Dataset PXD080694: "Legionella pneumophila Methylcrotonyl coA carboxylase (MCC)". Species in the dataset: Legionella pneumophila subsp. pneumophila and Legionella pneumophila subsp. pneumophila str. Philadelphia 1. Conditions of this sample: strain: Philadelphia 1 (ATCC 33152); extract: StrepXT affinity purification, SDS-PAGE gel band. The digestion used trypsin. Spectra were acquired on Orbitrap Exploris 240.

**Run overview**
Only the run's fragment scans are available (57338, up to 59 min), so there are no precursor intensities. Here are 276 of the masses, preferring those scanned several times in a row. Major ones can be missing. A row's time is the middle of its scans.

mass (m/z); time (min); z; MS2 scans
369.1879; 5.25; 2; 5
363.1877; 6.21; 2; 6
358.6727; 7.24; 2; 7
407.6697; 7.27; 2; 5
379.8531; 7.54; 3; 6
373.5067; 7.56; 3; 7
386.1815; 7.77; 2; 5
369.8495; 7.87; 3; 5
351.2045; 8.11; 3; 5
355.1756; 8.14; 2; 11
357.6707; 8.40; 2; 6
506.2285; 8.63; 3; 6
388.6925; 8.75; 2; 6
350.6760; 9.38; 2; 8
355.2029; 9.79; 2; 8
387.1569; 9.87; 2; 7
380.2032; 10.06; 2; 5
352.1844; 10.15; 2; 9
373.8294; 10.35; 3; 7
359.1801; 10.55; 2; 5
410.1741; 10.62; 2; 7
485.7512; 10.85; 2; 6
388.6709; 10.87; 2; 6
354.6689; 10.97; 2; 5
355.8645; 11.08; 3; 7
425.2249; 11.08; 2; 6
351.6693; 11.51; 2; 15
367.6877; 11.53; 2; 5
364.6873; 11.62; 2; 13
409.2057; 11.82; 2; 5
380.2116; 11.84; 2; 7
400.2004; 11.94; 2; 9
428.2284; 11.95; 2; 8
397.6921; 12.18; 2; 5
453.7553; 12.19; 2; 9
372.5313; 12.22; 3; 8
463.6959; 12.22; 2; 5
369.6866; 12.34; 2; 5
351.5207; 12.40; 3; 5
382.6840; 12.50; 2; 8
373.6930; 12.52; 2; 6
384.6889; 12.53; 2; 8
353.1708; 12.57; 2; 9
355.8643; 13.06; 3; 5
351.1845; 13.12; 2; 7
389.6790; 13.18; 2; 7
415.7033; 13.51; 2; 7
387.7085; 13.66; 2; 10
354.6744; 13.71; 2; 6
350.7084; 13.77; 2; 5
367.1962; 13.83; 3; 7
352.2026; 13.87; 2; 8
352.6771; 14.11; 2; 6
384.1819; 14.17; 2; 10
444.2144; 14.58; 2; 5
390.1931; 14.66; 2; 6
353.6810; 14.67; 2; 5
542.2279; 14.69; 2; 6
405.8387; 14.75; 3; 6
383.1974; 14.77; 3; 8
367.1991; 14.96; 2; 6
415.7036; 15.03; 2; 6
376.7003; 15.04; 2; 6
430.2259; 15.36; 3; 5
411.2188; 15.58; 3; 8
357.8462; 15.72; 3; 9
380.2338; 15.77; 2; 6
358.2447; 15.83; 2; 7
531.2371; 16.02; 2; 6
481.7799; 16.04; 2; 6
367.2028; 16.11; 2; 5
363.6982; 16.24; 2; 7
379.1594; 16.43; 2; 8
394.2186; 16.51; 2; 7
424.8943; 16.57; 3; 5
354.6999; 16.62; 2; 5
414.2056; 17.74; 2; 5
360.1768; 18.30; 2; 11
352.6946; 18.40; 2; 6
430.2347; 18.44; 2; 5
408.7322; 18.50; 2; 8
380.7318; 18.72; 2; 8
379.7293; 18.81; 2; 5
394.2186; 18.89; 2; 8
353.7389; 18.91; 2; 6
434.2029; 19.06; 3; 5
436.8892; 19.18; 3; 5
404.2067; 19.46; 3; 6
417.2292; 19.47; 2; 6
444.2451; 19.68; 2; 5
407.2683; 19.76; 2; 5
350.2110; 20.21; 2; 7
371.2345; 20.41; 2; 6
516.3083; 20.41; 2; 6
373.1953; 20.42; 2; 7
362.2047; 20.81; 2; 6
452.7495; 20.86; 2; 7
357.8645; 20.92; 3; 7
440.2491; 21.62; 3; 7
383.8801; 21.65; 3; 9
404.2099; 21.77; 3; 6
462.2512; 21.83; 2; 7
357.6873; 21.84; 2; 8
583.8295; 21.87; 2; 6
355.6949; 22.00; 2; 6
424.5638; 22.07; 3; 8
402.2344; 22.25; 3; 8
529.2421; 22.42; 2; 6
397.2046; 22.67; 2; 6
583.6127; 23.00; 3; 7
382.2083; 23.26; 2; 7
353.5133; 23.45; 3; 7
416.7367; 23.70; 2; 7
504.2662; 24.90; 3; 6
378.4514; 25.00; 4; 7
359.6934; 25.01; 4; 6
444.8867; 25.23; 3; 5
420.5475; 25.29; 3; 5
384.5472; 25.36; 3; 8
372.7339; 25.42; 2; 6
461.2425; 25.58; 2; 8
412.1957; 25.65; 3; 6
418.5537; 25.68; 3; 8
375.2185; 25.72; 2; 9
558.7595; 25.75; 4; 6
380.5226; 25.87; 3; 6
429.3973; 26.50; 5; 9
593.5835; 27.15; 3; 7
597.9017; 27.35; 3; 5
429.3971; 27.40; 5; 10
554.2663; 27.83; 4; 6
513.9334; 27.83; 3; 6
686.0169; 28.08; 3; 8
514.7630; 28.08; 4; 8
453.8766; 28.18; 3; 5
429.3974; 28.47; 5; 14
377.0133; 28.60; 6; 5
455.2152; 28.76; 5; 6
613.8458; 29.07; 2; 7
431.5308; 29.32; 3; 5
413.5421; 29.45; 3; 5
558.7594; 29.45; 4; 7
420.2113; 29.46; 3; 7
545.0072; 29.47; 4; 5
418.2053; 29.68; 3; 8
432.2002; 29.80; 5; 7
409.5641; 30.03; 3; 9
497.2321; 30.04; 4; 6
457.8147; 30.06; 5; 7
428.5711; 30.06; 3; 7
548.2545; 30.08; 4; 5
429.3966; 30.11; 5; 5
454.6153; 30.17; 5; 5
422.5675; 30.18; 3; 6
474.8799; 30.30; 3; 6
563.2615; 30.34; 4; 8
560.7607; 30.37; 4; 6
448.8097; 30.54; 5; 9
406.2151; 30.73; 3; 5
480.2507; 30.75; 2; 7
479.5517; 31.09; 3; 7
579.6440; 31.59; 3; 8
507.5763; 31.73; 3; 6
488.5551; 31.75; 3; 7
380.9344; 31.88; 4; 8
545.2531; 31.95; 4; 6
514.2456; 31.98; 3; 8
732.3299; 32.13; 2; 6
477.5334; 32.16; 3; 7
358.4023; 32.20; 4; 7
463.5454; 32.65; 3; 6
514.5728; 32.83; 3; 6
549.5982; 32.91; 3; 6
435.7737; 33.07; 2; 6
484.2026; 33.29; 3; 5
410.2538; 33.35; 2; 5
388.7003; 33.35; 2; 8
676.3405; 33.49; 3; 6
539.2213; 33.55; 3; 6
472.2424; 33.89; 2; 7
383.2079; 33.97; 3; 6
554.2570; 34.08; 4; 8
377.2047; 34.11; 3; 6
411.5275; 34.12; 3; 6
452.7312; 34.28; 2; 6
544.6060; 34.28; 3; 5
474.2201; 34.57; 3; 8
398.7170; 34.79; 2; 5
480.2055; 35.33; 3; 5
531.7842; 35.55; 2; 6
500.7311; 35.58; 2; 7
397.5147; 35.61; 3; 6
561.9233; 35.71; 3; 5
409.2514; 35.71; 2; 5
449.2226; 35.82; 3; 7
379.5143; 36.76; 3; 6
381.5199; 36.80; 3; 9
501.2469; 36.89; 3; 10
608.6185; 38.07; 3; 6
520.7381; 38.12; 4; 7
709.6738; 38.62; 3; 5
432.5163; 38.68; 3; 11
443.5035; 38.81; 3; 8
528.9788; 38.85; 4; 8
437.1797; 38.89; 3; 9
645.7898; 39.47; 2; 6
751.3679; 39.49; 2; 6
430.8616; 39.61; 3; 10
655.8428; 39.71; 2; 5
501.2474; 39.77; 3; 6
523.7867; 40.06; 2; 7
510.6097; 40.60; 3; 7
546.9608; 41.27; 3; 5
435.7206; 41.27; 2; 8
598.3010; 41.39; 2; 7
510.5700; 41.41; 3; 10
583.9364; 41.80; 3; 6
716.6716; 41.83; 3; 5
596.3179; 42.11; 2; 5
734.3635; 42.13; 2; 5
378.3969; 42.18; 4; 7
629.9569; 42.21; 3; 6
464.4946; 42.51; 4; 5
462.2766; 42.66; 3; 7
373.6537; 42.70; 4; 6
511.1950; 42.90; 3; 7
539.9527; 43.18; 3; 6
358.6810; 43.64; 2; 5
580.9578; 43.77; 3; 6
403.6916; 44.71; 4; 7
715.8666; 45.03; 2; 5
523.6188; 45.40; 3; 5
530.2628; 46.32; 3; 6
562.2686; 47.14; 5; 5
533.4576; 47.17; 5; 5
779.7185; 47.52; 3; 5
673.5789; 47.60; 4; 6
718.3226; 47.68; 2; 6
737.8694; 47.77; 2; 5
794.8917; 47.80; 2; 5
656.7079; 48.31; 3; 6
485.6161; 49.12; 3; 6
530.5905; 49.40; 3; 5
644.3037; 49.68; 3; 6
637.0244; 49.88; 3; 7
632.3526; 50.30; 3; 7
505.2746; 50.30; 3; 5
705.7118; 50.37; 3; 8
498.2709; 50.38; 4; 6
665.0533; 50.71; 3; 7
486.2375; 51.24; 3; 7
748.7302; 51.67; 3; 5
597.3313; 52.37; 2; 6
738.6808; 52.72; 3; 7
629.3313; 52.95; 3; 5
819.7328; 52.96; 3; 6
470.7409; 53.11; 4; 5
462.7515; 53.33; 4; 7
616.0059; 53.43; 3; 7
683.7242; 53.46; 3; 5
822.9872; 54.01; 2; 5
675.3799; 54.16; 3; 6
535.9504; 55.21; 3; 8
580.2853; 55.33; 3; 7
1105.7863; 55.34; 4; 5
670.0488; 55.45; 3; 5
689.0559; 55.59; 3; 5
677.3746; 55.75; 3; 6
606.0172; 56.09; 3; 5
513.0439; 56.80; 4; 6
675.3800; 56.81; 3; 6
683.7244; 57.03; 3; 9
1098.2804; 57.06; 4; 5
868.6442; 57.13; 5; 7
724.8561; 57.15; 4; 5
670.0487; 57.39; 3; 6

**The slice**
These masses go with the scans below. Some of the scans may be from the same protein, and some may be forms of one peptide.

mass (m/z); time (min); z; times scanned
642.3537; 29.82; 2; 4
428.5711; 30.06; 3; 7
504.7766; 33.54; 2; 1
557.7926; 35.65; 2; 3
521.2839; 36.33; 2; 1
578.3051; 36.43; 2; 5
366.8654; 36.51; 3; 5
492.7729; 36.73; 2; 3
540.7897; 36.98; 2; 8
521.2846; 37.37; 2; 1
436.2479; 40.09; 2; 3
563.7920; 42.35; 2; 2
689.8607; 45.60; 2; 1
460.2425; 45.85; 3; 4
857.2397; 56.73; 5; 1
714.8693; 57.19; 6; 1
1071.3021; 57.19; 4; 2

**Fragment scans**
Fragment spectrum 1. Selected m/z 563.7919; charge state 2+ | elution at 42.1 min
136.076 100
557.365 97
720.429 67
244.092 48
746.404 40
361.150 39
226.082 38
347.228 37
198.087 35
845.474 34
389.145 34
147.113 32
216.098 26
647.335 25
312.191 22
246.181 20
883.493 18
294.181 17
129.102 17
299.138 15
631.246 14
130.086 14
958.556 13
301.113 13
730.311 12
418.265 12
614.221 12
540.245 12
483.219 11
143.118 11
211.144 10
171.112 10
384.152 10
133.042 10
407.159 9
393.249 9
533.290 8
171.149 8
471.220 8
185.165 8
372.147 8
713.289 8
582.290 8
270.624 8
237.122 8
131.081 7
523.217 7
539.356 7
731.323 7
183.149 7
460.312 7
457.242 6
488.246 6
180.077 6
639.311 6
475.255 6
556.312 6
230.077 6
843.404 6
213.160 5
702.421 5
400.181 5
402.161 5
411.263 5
Peak labels:
136.076,imm. Y
557.365,y5
720.429,y6
244.092,b3
226.082,b3-H2O
347.228,y3
389.145,b4-H2O
147.113,y1
216.098,a3
312.191,int(PLT)
246.181,y2
883.493,y7
294.181,int(PLT-H2O)
129.102,y1-H2O
130.086,y1-NH3
211.144,int(PL)
407.159,b4
539.356,y5-H2O
183.149,int(PL-CO)
460.312,y4
475.255,int(YPLT)
702.421,y6-H2O
411.263,int(PLTV)
Shortlist:
1. [Formyl]-GGTYYPLTVK: 80%
2. GGT[Formyl]YYPLTVK: 10%
Localization is not certain.
Protein: Propionyl CoA carboxylase beta subunit (lpg1827, Q5ZUH1)

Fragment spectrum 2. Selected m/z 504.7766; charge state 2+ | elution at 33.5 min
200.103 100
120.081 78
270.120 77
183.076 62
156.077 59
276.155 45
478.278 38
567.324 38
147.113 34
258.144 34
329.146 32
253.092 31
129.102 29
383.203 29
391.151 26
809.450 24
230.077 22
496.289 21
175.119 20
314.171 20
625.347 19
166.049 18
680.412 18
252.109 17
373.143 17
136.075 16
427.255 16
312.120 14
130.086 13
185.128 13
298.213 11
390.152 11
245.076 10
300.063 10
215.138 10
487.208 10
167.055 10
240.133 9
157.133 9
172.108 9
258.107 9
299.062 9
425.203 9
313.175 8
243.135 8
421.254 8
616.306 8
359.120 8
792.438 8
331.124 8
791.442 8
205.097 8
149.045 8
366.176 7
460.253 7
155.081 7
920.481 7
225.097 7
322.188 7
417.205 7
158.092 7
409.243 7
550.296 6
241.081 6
Peak labels:
200.103,b2
270.120,y2
183.076,b2-NH3
156.077,y1
478.278,y4-H2O
567.324,y5
329.146,b3
253.092,y2-NH3
383.203,y3
809.450,y7
496.289,y4
314.171,int(EIA)
680.412,y6
252.109,y2-H2O
427.255,int(EIAL)
312.120,b3-NH3
185.128,int(IA)
298.213,int(IAL)
215.138,int(EI-CO)
240.133,y4-NH3++
157.133,int(IA-CO)
172.108,a2
258.107,int(QE)
425.203,b4-NH3
243.135,int(EI)
791.442,y7-H2O
366.176,y3-NH3
460.253,y8-H2O++
920.481,y8-NH3
550.296,y5-NH3
Shortlist:
1. AQEIALINH: 99%
Protein: Propionyl CoA carboxylase beta subunit (lpg1827, Q5ZUH1)

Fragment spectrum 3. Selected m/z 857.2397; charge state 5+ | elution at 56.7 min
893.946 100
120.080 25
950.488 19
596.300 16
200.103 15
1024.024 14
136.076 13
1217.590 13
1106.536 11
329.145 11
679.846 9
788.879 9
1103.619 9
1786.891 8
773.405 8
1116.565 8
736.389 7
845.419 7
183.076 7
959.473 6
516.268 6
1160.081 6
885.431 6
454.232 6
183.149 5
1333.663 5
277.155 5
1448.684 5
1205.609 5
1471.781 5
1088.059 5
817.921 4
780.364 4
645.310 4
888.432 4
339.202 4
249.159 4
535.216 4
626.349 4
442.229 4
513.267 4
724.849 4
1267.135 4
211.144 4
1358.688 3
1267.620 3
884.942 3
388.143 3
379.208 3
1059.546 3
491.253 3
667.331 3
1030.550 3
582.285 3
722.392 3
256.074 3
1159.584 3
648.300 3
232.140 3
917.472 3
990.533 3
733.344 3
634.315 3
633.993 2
Peak labels:
893.946,y15++
120.080,imm. F
950.488,y16++
596.300,y15+++
200.103,b2
1024.024,y17++
136.076,imm. Y
1217.590,y22++
1106.536,y9
329.145,b3
788.879,y13++
1103.619,b10
1786.891,y15
773.405,y6
1116.565,y20++
845.419,y14++
183.076,b2-NH3
959.473,y8
516.268,y4
1160.081,y21++
885.431,y15-NH3++
454.232,int(PLQD)
183.149,int(LP-CO)
1333.663,y11
277.155,int(IY)
1448.684,y12
1205.609,y10
1088.059,y19++
780.364,y13-NH3++
645.310,y5
888.432,y7
339.202,int(PLQ)
249.159,int(IY-CO)
626.349,b6
442.229,b4
513.267,b5
724.849,y12++
1267.135,y23++
211.144,int(LP)
884.942,y15-H2O++
379.208,y3
1059.546,y18++
491.253,int(YLVD)
667.331,y11++
582.285,int(PLQDQ)
232.140,y2
990.533,b9
633.993,y16+++
Shortlist:
1. AQEIALINHLPC[Carbamidomethyl]IYLVDSGGAFLPLQDQVFADKEHFGR: 99%
Protein: Propionyl CoA carboxylase beta subunit (lpg1827, Q5ZUH1)

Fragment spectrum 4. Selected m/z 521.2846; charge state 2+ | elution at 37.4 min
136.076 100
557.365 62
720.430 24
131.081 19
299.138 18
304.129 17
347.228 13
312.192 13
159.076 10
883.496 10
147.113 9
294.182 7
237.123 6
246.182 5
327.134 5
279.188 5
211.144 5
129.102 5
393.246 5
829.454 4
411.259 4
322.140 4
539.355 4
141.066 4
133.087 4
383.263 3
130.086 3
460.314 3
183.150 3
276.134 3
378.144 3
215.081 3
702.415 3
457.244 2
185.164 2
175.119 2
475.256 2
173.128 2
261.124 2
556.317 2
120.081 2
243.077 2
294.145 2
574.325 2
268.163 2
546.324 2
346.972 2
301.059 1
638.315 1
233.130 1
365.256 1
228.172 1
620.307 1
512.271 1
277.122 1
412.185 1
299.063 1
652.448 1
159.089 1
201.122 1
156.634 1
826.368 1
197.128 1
Peak labels:
136.076,imm. Y
557.365,y5
720.430,y6
131.081,a2
299.138,int(YY-CO)
304.129,b3-H2O
347.228,y3
312.192,int(PLT)
159.076,b2
883.496,y7
147.113,y1
294.182,int(PLT-H2O)
246.182,y2
327.134,int(YY)
279.188,y5++
211.144,int(PL)
129.102,y1-H2O
411.259,int(PLTV)
322.140,b3
539.355,y5-H2O
141.066,b2-H2O
130.086,y1-NH3
460.314,y4
183.150,int(PL-CO)
702.415,y6-H2O
475.256,int(YPLT)
173.128,int(TV-CO)
261.124,int(YP)
294.145,a3
233.130,int(YP-CO)
228.172,y2-H2O
512.271,p-H2O++
201.122,int(TV)
Shortlist:
1. GTYYPLTVK: 99%
Protein: Propionyl CoA carboxylase beta subunit (lpg1827, Q5ZUH1)

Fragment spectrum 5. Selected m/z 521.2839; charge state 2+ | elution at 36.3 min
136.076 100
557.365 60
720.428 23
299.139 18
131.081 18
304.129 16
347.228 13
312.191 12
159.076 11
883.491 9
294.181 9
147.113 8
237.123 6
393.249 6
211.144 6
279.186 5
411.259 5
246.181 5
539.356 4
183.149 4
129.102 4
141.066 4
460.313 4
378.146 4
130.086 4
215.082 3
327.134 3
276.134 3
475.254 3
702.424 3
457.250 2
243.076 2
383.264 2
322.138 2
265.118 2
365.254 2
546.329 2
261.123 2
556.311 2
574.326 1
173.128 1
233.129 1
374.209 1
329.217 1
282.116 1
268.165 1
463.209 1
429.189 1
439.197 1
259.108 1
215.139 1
Same precursor as scan 4. The peaks in common include scan 4's y1, y2, y3, y4, y5, y5++, y6 and y7.
Peak labels:
136.076,imm. Y
557.365,y5
720.428,y6
299.139,int(YY-CO)
131.081,a2
304.129,b3-H2O
347.228,y3
312.191,int(PLT)
159.076,b2
883.491,y7
294.181,int(PLT-H2O)
147.113,y1
237.123,int(TY-CO)
211.144,int(PL)
279.186,y5++
411.259,int(PLTV)
246.181,y2
539.356,y5-H2O
183.149,int(PL-CO)
129.102,y1-H2O
141.066,b2-H2O
460.313,y4
130.086,y1-NH3
327.134,int(YY)
475.254,int(YPLT)
702.424,y6-H2O
322.138,b3
265.118,int(TY)
261.123,int(YP)
233.129,int(YP-CO)
374.209,int(YPL)
329.217,y3-H2O
215.139,int(LT)
Shortlist:
1. GTYYPLTVK: 99%
Protein: Propionyl CoA carboxylase beta subunit (lpg1827, Q5ZUH1)

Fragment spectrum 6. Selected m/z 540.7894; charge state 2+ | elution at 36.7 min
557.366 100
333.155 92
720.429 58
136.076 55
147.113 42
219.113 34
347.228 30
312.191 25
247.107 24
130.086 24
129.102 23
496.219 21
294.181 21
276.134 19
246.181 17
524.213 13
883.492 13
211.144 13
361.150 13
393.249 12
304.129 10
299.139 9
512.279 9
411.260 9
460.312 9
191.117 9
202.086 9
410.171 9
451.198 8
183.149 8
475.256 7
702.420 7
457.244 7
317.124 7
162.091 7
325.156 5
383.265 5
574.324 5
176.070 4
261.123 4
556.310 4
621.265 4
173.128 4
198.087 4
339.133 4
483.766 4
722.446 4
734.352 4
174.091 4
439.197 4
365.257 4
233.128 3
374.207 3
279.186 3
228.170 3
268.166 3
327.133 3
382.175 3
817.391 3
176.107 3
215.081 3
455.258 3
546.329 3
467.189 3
Compared with scan 4, the neutral mass is about 39.01 Da heavier. Shared peaks include scan 4's y1, y2, y3, y4, y5, y5++, y6 and y7. Moved by the same mass: that scan's b2 to 198.087 (b3 here), b3 to 361.150 (b4 here).
Peak labels:
557.366,y5
333.155,a4
720.429,y6
136.076,imm. Y
147.113,y1
219.113,int(T[Dehydrated]Y-CO)
347.228,y3
312.191,int(PLT)
247.107,int(T[Dehydrated]Y)
130.086,y1-NH3
129.102,y1-H2O
496.219,a5
294.181,int(PLT-H2O)
246.181,y2
524.213,b5
883.492,y7
211.144,int(PL)
361.150,b4
304.129,int(GT[Dehydrated]Y)
299.139,int(YY-CO)
512.279,y9++
411.260,int(PLTV)
460.312,y4
410.171,int(T[Dehydrated]YY)
183.149,int(PL-CO)
475.256,y8-NH3++
702.420,y6-H2O
261.123,int(YP)
621.265,b6
198.087,b3
483.766,y8++
734.352,b7
233.128,int(YP-CO)
374.207,int(YPL)
279.186,y5++
228.170,y2-H2O
327.133,int(YY)
817.391,b8-H2O
467.189,int(GT[Dehydrated]YY)
Shortlist:
1. GGT[Dehydrated]YYPLTVK: 90%
Protein: Propionyl CoA carboxylase beta subunit (lpg1827, Q5ZUH1)

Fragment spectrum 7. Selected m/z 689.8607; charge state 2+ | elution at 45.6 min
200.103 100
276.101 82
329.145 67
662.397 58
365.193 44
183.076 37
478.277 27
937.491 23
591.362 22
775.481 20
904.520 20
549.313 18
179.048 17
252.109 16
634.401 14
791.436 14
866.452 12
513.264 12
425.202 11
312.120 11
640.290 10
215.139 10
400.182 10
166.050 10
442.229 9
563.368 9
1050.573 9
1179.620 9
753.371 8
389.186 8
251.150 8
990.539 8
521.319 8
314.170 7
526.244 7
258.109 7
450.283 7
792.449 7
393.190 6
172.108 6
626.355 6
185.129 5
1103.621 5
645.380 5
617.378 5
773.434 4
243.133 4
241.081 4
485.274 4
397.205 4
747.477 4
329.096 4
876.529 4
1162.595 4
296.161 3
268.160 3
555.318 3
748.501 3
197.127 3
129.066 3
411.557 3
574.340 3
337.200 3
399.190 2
Against scan 2, this peptide measures about 370.17 Da heavier. Recurring here: that scan's b2 and b3. Moved by the same mass: that scan's y1 to 526.244 (y4 here), y2 to 640.290 (y5 here), y3 to 753.371 (y6 here), y4 to 866.452 (y7 here), y5 to 937.491 (y8 here).
Peak labels:
200.103,b2
276.101,y2
329.145,b3
365.193,int(INH)
183.076,b2-NH3
478.277,int(LINH)
937.491,y8
179.048,y1
252.109,int(NH)
866.452,y7
513.264,b5
425.202,b4-NH3
312.120,b3-NH3
640.290,y5
215.139,int(EI-CO)
442.229,b4
1050.573,y9
1179.620,y10
753.371,y6
389.186,y3
251.150,int(HL)
990.539,b9
314.170,int(EIA)
526.244,y4
258.109,int(QE)
172.108,a2
626.355,b6
185.129,int(IA)
1103.621,b10
243.133,int(EI)
485.274,a5
1162.595,y10-NH3
296.161,int(EIA-H2O)
Shortlist:
1. AQEIALINHLPC[Carbamidomethyl]: 99%
Protein: Propionyl CoA carboxylase beta subunit (lpg1827, Q5ZUH1)

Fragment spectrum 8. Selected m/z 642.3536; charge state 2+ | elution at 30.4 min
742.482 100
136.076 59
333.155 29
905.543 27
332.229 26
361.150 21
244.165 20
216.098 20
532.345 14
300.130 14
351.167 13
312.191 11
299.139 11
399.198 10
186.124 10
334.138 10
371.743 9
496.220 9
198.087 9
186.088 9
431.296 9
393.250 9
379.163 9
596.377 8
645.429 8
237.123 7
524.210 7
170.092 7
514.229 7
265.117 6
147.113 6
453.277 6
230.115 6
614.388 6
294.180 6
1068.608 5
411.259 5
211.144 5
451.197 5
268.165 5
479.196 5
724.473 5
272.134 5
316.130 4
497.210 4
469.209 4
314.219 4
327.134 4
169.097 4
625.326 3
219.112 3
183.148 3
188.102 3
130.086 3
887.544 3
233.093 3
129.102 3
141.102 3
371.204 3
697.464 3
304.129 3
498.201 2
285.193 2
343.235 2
Peak labels:
742.482,y6
136.076,imm. Y
905.543,y7
332.229,y2
361.150,b4-H2O
216.098,b3
532.345,y4
351.167,a4
312.191,int(PLT)
299.139,int(YY-CO)
371.743,y6++
198.087,b3-H2O
431.296,y3
379.163,b4
596.377,int(PLTVK[Carbamidomethyl])
645.429,y5
237.123,int(TY-CO)
524.210,b5-H2O
265.117,int(TY)
147.113,y1
453.277,y7++
294.180,int(PLT-H2O)
1068.608,y8
411.259,int(PLTV)
211.144,int(PL)
724.473,y6-H2O
314.219,y2-H2O
327.134,int(YY)
183.148,int(PL-CO)
188.102,a3
130.086,y1-NH3
129.102,y1-H2O
285.193,int(VK[Carbamidomethyl])
Shortlist:
1. GGTYYPLTVK[Carbamidomethyl]K: 90%
Protein: Propionyl CoA carboxylase beta subunit (lpg1827, Q5ZUH1)

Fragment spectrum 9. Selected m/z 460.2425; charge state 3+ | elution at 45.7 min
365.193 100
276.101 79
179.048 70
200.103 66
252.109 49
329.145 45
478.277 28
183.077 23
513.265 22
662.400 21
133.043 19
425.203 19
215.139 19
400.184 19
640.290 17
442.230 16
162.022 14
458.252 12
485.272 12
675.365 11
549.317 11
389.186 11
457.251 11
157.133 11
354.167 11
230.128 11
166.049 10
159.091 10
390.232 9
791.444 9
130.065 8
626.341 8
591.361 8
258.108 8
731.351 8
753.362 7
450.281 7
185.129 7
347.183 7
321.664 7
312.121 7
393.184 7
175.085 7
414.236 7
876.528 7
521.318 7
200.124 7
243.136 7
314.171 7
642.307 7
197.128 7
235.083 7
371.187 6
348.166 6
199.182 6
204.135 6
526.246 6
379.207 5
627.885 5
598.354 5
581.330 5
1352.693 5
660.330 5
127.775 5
The same neutral mass as scan 7, at another charge and at about the same time. Recurring here: that scan's b5, b6, y1, y2, y3, y4, y5 and y6.
Peak labels:
365.193,int(INH)
276.101,y2
179.048,y1
200.103,b2
252.109,int(NH)
329.145,b3
478.277,int(LINH)
183.077,b2-NH3
513.265,b5
133.043,imm. C(cam)
425.203,b4-NH3
215.139,int(EI-CO)
640.290,y5
442.230,b4
485.272,a5
389.186,y3
157.133,int(IA-CO)
626.341,b6
258.108,int(QE)
753.362,y6
185.129,int(IA)
312.121,b3-NH3
414.236,a4
243.136,int(EI)
314.171,int(EIA)
526.246,y4
598.354,a6
Shortlist:
1. AQEIALINHLPC[Carbamidomethyl]: 99%
Protein: Propionyl CoA carboxylase beta subunit (lpg1827, Q5ZUH1)

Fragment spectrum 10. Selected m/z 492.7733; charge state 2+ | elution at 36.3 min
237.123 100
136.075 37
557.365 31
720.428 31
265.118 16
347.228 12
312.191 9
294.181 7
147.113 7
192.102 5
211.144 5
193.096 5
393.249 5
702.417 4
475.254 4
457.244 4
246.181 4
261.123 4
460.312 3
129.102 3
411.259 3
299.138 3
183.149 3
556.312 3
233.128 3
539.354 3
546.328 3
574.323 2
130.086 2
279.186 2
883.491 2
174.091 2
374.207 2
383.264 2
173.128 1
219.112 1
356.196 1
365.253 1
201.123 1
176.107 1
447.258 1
Compared with scan 5, this peptide measures about 57.02 Da lighter. Shared peaks include scan 5's y1, y2, y3, y4, y5, y5++, y6 and y7. Shifted by that mass: scan 5's b3 to 265.118 (b2 here).
Peak labels:
237.123,a2
136.075,imm. Y
557.365,y5
720.428,y6
265.118,b2
347.228,y3
312.191,int(PLT)
294.181,int(PLT-H2O)
147.113,y1
211.144,int(PL)
702.417,y6-H2O
475.254,int(YPLT)
246.181,y2
261.123,int(YP)
460.312,y4
129.102,y1-H2O
411.259,int(PLTV)
183.149,int(PL-CO)
233.128,int(YP-CO)
539.354,y5-H2O
130.086,y1-NH3
279.186,y5++
883.491,y7
374.207,int(YPL)
173.128,int(TV-CO)
201.123,int(TV)
Shortlist:
1. TYYPLTVK: 99%
Protein: Propionyl CoA carboxylase beta subunit (lpg1827, Q5ZUH1)

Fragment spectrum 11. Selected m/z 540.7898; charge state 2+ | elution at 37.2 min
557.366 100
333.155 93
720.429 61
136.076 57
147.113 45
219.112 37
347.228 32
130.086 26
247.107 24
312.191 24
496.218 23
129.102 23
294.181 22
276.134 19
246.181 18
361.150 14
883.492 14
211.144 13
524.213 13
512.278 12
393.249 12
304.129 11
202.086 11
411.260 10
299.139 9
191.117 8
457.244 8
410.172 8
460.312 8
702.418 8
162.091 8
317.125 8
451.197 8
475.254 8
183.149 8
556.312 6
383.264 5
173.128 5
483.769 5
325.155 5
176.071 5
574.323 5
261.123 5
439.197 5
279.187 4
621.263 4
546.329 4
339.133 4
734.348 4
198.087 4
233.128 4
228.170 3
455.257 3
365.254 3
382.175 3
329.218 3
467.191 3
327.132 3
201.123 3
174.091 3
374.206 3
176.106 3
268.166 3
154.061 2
Same precursor as scan 6. Shared peaks include that scan's y3, y4, y5, y5++, y6, y7, y8++ and y9++.
Peak labels:
557.366,y5
333.155,a4
720.429,y6
136.076,imm. Y
147.113,y1
219.112,int(T[Dehydrated]Y-CO)
347.228,y3
130.086,y1-NH3
247.107,int(T[Dehydrated]Y)
312.191,int(PLT)
496.218,a5
129.102,y1-H2O
294.181,int(PLT-H2O)
246.181,y2
361.150,b4
883.492,y7
211.144,int(PL)
524.213,b5
512.278,y9++
304.129,int(GT[Dehydrated]Y)
411.260,int(PLTV)
299.139,int(YY-CO)
410.172,int(T[Dehydrated]YY)
460.312,y4
702.418,y6-H2O
475.254,y8-NH3++
183.149,int(PL-CO)
173.128,int(TV-CO)
483.769,y8++
261.123,int(YP)
279.187,y5++
621.263,b6
734.348,b7
198.087,b3
233.128,int(YP-CO)
228.170,y2-H2O
329.218,y3-H2O
467.191,int(GT[Dehydrated]YY)
327.132,int(YY)
201.123,int(TV)
374.206,int(YPL)
Shortlist:
1. GGT[Dehydrated]YYPLTVK: 90%
Protein: Propionyl CoA carboxylase beta subunit (lpg1827, Q5ZUH1)

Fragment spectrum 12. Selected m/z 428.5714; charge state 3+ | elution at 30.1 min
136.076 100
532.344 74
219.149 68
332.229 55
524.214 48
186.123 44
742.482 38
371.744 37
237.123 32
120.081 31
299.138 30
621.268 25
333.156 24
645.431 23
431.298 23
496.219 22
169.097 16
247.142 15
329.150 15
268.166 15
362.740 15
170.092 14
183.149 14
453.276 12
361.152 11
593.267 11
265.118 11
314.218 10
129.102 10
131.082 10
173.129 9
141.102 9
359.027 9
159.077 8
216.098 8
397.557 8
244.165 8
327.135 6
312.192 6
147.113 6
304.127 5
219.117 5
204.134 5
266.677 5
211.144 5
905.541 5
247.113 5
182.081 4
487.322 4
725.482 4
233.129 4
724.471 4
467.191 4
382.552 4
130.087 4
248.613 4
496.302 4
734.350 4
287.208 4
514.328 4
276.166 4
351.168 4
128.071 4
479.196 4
The same neutral mass as scan 8, at another charge and at about the same time. Shared peaks include that scan's y2, y3, y4, y5, y6, y6++, y7 and y7++.
Peak labels:
136.076,imm. Y
532.344,y4
332.229,y2
524.214,b5-H2O
742.482,y6
371.744,y6++
237.123,int(TY-CO)
299.138,int(YY-CO)
621.268,b6-H2O
645.431,y5
431.298,y3
362.740,y6-H2O++
183.149,int(PL-CO)
453.276,y7++
361.152,b4-H2O
265.118,int(TY)
314.218,y2-H2O
129.102,y1-H2O
131.082,int(GT-CO)
159.077,int(GT)
216.098,b3
327.135,int(YY)
312.192,int(PLT)
147.113,y1
266.677,y4++
211.144,int(PL)
905.541,y7
724.471,y6-H2O
130.087,y1-NH3
734.350,b7-H2O
Shortlist:
1. GGTYYPLTVK[Carbamidomethyl]K: 75%
2. other: 25%
Protein: Propionyl CoA carboxylase beta subunit (lpg1827, Q5ZUH1), if the peptide is right

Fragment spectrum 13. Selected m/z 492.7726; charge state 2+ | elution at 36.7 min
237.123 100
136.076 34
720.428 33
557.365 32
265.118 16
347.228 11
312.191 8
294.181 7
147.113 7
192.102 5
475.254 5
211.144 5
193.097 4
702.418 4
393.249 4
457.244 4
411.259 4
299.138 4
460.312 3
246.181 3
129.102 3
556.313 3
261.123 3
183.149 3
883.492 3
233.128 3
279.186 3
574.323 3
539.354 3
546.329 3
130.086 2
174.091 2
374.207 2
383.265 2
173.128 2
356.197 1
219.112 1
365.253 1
The same precursor as scan 10 and at about the same time. Shared peaks include that scan's y1, y2, y3, y4, y5, y5++, y6 and y7.
Peak labels:
237.123,a2
136.076,imm. Y
720.428,y6
557.365,y5
265.118,b2
347.228,y3
312.191,int(PLT)
294.181,int(PLT-H2O)
147.113,y1
475.254,int(YPLT)
211.144,int(PL)
702.418,y6-H2O
411.259,int(PLTV)
460.312,y4
246.181,y2
129.102,y1-H2O
261.123,int(YP)
183.149,int(PL-CO)
883.492,y7
233.128,int(YP-CO)
279.186,y5++
539.354,y5-H2O
130.086,y1-NH3
374.207,int(YPL)
Shortlist:
1. TYYPLTVK: 99%
Protein: Propionyl CoA carboxylase beta subunit (lpg1827, Q5ZUH1)

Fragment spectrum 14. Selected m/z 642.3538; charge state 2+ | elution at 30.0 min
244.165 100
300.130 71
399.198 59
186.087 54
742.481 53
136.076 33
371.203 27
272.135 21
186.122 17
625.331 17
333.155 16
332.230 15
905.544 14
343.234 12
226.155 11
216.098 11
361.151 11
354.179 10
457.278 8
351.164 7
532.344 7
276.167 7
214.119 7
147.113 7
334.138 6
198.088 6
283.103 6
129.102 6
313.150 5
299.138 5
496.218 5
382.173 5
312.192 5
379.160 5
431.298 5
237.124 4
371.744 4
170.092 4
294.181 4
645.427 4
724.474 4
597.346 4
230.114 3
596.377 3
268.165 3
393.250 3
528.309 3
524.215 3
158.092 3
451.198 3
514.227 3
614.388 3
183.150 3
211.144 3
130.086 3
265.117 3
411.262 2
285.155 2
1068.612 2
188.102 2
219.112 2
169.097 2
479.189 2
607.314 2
The same precursor as scan 8 and at about the same time. Recurring here: scan 8's y2, y3, y4, y5, y6, y6++, y7 and y8.
Peak labels:
742.481,y6
136.076,imm. Y
332.230,y2
905.544,y7
216.098,b3
361.151,b4-H2O
351.164,a4
532.344,y4
147.113,y1
198.088,b3-H2O
129.102,y1-H2O
312.192,int(PLT)
379.160,b4
431.298,y3
371.744,y6++
294.181,int(PLT-H2O)
645.427,y5
724.474,y6-H2O
596.377,int(PLTVK[Carbamidomethyl])
524.215,b5-H2O
130.086,y1-NH3
411.262,int(PLTV)
1068.612,y8
188.102,a3
Shortlist:
1. GGTYYPLTVK[Carbamidomethyl]K: 90%
Protein: Propionyl CoA carboxylase beta subunit (lpg1827, Q5ZUH1)

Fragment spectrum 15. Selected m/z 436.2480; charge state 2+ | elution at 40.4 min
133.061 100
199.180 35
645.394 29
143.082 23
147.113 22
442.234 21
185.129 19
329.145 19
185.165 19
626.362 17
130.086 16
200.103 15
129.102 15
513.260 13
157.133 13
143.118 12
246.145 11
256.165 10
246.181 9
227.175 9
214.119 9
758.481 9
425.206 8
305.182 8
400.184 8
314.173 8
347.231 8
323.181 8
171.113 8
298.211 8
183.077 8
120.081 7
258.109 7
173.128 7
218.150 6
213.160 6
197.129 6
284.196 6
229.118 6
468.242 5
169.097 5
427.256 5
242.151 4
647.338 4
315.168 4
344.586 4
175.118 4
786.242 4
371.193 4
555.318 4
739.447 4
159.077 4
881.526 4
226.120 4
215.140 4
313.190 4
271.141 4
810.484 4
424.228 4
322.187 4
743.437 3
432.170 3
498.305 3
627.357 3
Compared with scan 2, this peptide measures about 137.06 Da lighter. Recurring here: scan 2's b2 and b3. Moved by the same mass: scan 2's y2 to 133.061 (y1 here), y3 to 246.145 (y2 here).
Peak labels:
133.061,y1
442.234,b4
329.145,b3
626.362,b6
200.103,b2
513.260,b5
246.145,y2
425.206,b4-NH3
314.173,int(EIA)
298.211,int(IAL)
183.077,b2-NH3
229.118,y2-NH3
427.256,int(EIAL)
371.193,int(QEI)
739.447,b7
424.228,b4-H2O
Shortlist:
1. AQEIALIN: 98%
Protein: Propionyl CoA carboxylase beta subunit (lpg1827, Q5ZUH1)

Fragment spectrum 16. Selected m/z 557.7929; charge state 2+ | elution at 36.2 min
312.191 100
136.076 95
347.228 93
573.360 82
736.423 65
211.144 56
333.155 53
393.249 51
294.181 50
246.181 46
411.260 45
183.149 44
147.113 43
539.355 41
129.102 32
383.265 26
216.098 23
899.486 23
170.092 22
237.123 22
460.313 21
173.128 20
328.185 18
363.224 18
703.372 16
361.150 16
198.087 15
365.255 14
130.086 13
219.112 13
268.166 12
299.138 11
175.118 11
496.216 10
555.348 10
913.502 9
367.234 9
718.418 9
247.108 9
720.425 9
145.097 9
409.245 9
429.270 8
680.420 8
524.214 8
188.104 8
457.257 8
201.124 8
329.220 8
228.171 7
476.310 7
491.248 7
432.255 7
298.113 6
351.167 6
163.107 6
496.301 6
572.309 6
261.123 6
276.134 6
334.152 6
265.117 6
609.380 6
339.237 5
Compared with scan 11, the neutral mass is about 34.01 Da heavier. Recurring here: that scan's y1, y2, y3 and y4.
Peak labels:
136.076,imm. Y
347.228,y3
573.360,y5
736.423,y6
246.181,y2
147.113,y1
129.102,y1-H2O
216.098,b3
899.486,y7
460.313,y4
328.185,int(P[Oxidation]LT)
361.150,b4-H2O
198.087,b3-H2O
130.086,y1-NH3
555.348,y5-H2O
718.418,y6-H2O
524.214,b5-H2O
188.104,a3
329.220,y3-H2O
228.171,y2-H2O
491.248,int(YP[Oxidation]LT)
Shortlist:
1. GGTYYP[Oxidation]LTVK: 75%
2. other: 25%
Protein: Propionyl CoA carboxylase beta subunit (lpg1827, Q5ZUH1), if the peptide is right

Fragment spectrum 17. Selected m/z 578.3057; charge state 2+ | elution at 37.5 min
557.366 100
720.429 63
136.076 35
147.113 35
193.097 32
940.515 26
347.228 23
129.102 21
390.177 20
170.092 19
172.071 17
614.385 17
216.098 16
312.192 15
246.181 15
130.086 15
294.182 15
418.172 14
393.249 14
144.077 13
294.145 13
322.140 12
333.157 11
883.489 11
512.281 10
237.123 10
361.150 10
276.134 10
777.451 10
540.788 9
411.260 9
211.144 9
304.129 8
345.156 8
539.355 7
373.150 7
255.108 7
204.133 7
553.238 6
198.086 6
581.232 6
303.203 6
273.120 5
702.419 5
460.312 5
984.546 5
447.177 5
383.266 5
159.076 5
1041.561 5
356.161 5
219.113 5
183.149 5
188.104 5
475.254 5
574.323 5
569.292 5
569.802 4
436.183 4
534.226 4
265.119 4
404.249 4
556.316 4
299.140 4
Against scan 11, this peptide measures about 75.03 Da heavier. Shared peaks include that scan's y1, y2, y3, y4, y5, y6 and y7. Moved by the same mass: scan 11's b3 to 273.120, b4 to 436.183.
Peak labels:
557.366,y5
720.429,y6
136.076,imm. Y
147.113,y1
347.228,y3
129.102,y1-H2O
172.071,b2
312.192,int(PLT)
246.181,y2
130.086,y1-NH3
294.182,int(PLT-H2O)
418.172,b4-H2O
144.077,a2
322.140,int(GTY)
883.489,y7
512.281,y9-H2O++
237.123,int(TY-CO)
411.260,int(PLTV)
211.144,int(PL)
304.129,int(GTY-H2O)
539.355,y5-H2O
255.108,b3-H2O
581.232,b5-H2O
273.120,b3
702.419,y6-H2O
460.312,y4
984.546,y8
159.076,int(GT)
1041.561,y9
183.149,int(PL-CO)
475.254,int(YPLT)
436.183,b4
265.119,int(TY)
Shortlist:
1. [Carbamidomethyl]-GGTYYPLTVK: 90%
Protein: Propionyl CoA carboxylase beta subunit (lpg1827, Q5ZUH1)

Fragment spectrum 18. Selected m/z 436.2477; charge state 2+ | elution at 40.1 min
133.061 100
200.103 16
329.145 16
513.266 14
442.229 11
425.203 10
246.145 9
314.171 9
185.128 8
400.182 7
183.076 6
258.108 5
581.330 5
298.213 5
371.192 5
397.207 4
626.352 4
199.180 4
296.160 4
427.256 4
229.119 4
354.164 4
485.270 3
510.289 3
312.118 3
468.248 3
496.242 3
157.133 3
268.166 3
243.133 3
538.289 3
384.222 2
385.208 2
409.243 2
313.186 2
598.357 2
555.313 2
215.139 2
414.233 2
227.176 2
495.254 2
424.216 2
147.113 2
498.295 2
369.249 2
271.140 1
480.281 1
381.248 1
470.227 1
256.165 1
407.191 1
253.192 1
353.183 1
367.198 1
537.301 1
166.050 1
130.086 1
Same precursor as scan 15 and at about the same time. The peaks in common include that scan's b2, b3, b4, b5, b6, y1 and y2.
Peak labels:
133.061,y1
200.103,b2
329.145,b3
513.266,b5
442.229,b4
425.203,b4-NH3
246.145,y2
314.171,int(EIA)
185.128,int(IA)
183.076,b2-NH3
258.108,int(QE)
298.213,int(IAL)
371.192,int(QEI)
626.352,b6
199.180,int(LI-CO)
296.160,int(EIA-H2O)
427.256,int(EIAL)
229.119,y2-NH3
485.270,a5
312.118,b3-NH3
496.242,b5-NH3
157.133,int(IA-CO)
243.133,int(EI)
598.357,a6
215.139,int(EI-CO)
414.233,a4
227.176,int(LI)
495.254,b5-H2O
424.216,b4-H2O
353.183,int(QEI-H2O)
Shortlist:
1. AQEIALIN: 99%
Protein: Propionyl CoA carboxylase beta subunit (lpg1827, Q5ZUH1)

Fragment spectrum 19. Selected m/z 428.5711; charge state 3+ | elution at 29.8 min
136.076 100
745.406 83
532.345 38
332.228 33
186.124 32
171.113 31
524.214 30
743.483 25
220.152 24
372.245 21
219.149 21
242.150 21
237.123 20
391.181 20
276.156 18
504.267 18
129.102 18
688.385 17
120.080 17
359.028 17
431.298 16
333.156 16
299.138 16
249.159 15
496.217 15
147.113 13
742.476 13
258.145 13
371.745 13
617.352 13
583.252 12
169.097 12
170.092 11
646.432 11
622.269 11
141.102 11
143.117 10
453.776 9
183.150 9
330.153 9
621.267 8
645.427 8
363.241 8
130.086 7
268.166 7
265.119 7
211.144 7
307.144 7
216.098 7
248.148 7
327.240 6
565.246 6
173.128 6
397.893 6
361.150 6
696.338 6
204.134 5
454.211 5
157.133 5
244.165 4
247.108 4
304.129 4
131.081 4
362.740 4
The same neutral mass as scan 8, in a different charge state. The peaks in common include that scan's b3, y1, y2, y3, y4, y5, y6 and y6++.
Peak labels:
136.076,imm. Y
532.345,y4
332.228,y2
524.214,b5-H2O
129.102,y1-H2O
431.298,y3
147.113,y1
742.476,y6
371.745,y6++
621.267,b6-H2O
645.427,y5
130.086,y1-NH3
216.098,b3
361.150,b4-H2O
362.740,y6-H2O++
Shortlist:
1. GGTYYPLTVK[Carbamidomethyl]K: 75%
2. other: 25%
Protein: Propionyl CoA carboxylase beta subunit (lpg1827, Q5ZUH1), if the peptide is right

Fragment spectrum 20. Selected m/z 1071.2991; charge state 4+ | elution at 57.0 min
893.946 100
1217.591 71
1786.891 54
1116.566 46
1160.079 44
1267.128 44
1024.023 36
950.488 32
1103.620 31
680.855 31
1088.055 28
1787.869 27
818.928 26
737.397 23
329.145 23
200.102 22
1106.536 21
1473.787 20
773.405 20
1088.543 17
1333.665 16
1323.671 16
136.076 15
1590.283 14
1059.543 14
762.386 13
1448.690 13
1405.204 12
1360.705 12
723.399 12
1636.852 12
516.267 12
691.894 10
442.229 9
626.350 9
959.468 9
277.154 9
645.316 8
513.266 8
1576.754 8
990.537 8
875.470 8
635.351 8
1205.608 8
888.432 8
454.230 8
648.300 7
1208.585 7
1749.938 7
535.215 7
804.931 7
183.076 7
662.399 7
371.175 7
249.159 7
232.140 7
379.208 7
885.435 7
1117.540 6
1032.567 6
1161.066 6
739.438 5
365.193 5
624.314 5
Same neutral mass as scan 3, in a different charge state and at about the same time. Recurring here: scan 3's y16++, y17++, y18++, y19++, y20++, y21++, y22++ and y23++.
Peak labels:
893.946,y15++
1217.591,y22++
1786.891,y15
1116.566,y20++
1160.079,y21++
1267.128,y23++
1024.023,y17++
950.488,y16++
1103.620,b10
680.855,b12++
1088.055,y19++
818.928,b14++
737.397,b13++
329.145,b3
200.102,b2
1106.536,y9
1473.787,b13
773.405,y6
1333.665,y11
1323.671,y24++
136.076,imm. Y
1590.283,y28++
1059.543,y18++
1448.690,y12
1405.204,y25++
1360.705,b12
1636.852,b14
516.267,y4
442.229,b4
626.350,b6
959.468,y8
277.154,int(IY)
645.316,y5
513.266,b5
1576.754,y13
990.537,b9
875.470,b15++
1205.608,y10
888.432,y7
454.230,int(PLQD)
1208.585,y22-H2O++
1749.938,b15
183.076,b2-NH3
371.175,int(LPC[Carbamidomethyl])
249.159,int(IY-CO)
232.140,y2
379.208,y3
885.435,y15-NH3++
739.438,b7
365.193,int(INH)
Shortlist:
1. AQEIALINHLPC[Carbamidomethyl]IYLVDSGGAFLPLQDQVFADKEHFGR: 99%
Protein: Propionyl CoA carboxylase beta subunit (lpg1827, Q5ZUH1)

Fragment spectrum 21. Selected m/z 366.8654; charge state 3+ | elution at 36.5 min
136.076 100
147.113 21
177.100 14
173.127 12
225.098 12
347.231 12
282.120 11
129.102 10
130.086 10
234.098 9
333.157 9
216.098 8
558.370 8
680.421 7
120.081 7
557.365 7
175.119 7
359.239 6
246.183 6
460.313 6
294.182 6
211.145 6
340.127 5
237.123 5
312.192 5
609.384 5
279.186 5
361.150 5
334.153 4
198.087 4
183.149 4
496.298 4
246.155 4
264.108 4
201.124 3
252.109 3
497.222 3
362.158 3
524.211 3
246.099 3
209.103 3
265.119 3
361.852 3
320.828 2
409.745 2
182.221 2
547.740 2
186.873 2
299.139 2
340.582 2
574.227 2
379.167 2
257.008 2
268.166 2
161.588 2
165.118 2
Compared with scan 17, this peptide measures about 57.02 Da lighter. Shared peaks include scan 17's y1, y2, y3, y4 and y5. Moved by the same mass: that scan's b3 to 216.098, b4 to 379.167.
Peak labels:
136.076,imm. Y
147.113,y1
173.127,int(TV-CO)
347.231,y3
129.102,y1-H2O
130.086,y1-NH3
216.098,b3
557.365,y5
246.183,y2
460.313,y4
294.182,int(PLT-H2O)
211.145,int(PL)
237.123,int(TY-CO)
312.192,int(PLT)
279.186,y5++
361.150,b4-H2O
198.087,b3-H2O
183.149,int(PL-CO)
201.124,int(TV)
524.211,b5-H2O
265.119,int(TY)
379.167,b4
Shortlist:
1. GGTYYPLTVK: 99%
Protein: Propionyl CoA carboxylase beta subunit (lpg1827, Q5ZUH1)

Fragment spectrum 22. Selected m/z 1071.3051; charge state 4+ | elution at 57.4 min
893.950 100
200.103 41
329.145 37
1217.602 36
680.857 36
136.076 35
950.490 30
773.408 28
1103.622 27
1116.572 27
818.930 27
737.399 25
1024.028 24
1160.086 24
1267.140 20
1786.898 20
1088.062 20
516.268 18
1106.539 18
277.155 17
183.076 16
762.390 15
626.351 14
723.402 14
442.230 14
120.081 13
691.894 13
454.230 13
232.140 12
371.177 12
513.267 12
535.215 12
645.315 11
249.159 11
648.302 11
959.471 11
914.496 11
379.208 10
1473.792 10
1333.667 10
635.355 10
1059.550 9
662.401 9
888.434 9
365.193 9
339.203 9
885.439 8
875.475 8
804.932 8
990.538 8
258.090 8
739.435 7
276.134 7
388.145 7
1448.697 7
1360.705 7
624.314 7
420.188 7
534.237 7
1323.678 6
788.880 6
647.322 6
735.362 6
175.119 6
The same precursor as scan 20 and at about the same time. The peaks in common include that scan's y17++, y18++, y19++, y20++, y21++, y22++, y23++ and y24++.
Peak labels:
893.950,y15++
200.103,b2
329.145,b3
1217.602,y22++
680.857,b12++
136.076,imm. Y
950.490,y16++
773.408,y6
1103.622,b10
1116.572,y20++
818.930,b14++
737.399,b13++
1024.028,y17++
1160.086,y21++
1267.140,y23++
1786.898,y15
1088.062,y19++
516.268,y4
1106.539,y9
277.155,int(IY)
183.076,b2-NH3
626.351,b6
442.230,b4
120.081,imm. F
454.230,int(PLQD)
232.140,y2
371.177,int(LPC[Carbamidomethyl])
513.267,b5
645.315,y5
249.159,int(IY-CO)
959.471,y8
379.208,y3
1473.792,b13
1333.667,y11
1059.550,y18++
888.434,y7
365.193,int(INH)
339.203,int(PLQ)
885.439,y15-NH3++
875.475,b15++
990.538,b9
258.090,int(PC[Carbamidomethyl])
739.435,b7
276.134,int(GAF)
1448.697,y12
1360.705,b12
534.237,int(PC[Carbamidomethyl]IY)
1323.678,y24++
788.880,y13++
647.322,int(PC[Carbamidomethyl]IYL)
175.119,y1
Shortlist:
1. AQEIALINHLPC[Carbamidomethyl]IYLVDSGGAFLPLQDQVFADKEHFGR: 90%
Protein: Propionyl CoA carboxylase beta subunit (lpg1827, Q5ZUH1)

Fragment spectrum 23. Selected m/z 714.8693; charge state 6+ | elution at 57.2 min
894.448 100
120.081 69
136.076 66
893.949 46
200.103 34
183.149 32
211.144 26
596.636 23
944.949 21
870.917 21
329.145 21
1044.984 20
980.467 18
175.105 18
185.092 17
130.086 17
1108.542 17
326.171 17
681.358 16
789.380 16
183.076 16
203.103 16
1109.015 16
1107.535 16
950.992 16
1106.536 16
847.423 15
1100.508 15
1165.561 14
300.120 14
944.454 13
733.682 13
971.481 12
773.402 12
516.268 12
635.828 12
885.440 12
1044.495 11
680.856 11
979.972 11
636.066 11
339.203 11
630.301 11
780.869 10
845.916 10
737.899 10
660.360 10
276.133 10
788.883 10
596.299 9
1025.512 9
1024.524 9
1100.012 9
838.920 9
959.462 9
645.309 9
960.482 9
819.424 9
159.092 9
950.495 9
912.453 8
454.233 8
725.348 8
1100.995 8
Peak labels:
894.448,y15++ M+1
120.081,imm. F
136.076,imm. Y
893.949,y15++
200.103,b2
596.636,y15+++ M+1
329.145,b3
1108.542,y9 M+2
681.358,int(PLQDQV)
789.380,y13++ M+1
183.076,b2-NH3
1107.535,y9 M+1
950.992,y16++ M+1
1106.536,y9
773.402,y6
516.268,y4
885.440,y15-NH3++
680.856,b12++
339.203,int(PLQ)
276.133,int(GAF)
788.883,y13++
596.299,y15+++
959.462,y8
645.309,y5
950.495,y16++
Shortlist:
1. AQEIALINHLPC[Carbamidomethyl]IYLVDSGGAFLPLQDQVFADKEHFGR via the M+2 peak: 85%
2. other: 15%
Protein: Propionyl CoA carboxylase beta subunit (lpg1827, Q5ZUH1)

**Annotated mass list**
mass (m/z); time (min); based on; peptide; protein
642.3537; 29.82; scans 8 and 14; GGTYYPLTVK[Carbamidomethyl]K; Propionyl CoA carboxylase beta subunit (Q5ZUH1)
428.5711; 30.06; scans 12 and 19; GGTYYPLTVK[Carbamidomethyl]K (uncertain); Propionyl CoA carboxylase beta subunit (Q5ZUH1), if the peptide is right
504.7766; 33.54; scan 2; AQEIALINH; Propionyl CoA carboxylase beta subunit (Q5ZUH1)
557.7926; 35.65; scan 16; GGTYYP[Oxidation]LTVK (uncertain); Propionyl CoA carboxylase beta subunit (Q5ZUH1), if the peptide is right
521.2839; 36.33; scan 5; GTYYPLTVK; Propionyl CoA carboxylase beta subunit (Q5ZUH1)
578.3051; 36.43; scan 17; [Carbamidomethyl]-GGTYYPLTVK; Propionyl CoA carboxylase beta subunit (Q5ZUH1)
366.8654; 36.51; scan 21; GGTYYPLTVK; Propionyl CoA carboxylase beta subunit (Q5ZUH1)
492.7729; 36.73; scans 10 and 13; TYYPLTVK; Propionyl CoA carboxylase beta subunit (Q5ZUH1)
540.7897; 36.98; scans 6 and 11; GGT[Dehydrated]YYPLTVK; Propionyl CoA carboxylase beta subunit (Q5ZUH1)
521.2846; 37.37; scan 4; GTYYPLTVK; Propionyl CoA carboxylase beta subunit (Q5ZUH1)
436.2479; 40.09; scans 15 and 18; AQEIALIN; Propionyl CoA carboxylase beta subunit (Q5ZUH1)
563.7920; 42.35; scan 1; [Formyl]-GGTYYPLTVK (site uncertain); Propionyl CoA carboxylase beta subunit (Q5ZUH1)
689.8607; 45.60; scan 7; AQEIALINHLPC[Carbamidomethyl]; Propionyl CoA carboxylase beta subunit (Q5ZUH1)
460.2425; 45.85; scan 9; AQEIALINHLPC[Carbamidomethyl]; Propionyl CoA carboxylase beta subunit (Q5ZUH1)
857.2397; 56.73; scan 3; AQEIALINHLPC[Carbamidomethyl]IYLVDSGGAFLPLQDQVFADKEHFGR; Propionyl CoA carboxylase beta subunit (Q5ZUH1)
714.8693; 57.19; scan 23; AQEIALINHLPC[Carbamidomethyl]IYLVDSGGAFLPLQDQVFADKEHFGR via the M+2 peak; Propionyl CoA carboxylase beta subunit (Q5ZUH1)
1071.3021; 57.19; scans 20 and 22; AQEIALINHLPC[Carbamidomethyl]IYLVDSGGAFLPLQDQVFADKEHFGR; Propionyl CoA carboxylase beta subunit (Q5ZUH1)

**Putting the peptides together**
- Scans 1, 2, 3, 4, 5, 6, 7, 8, 9, 10, 11, 13, 14, 15, 17, 18, 20, 21, 22 and 23: 8 peptides of Propionyl CoA carboxylase beta subunit (lpg1827, Q5ZUH1). These scans cover residues 114-124 and 128-165 of its 535 residues. Scans 12, 16 and 19 may belong here too.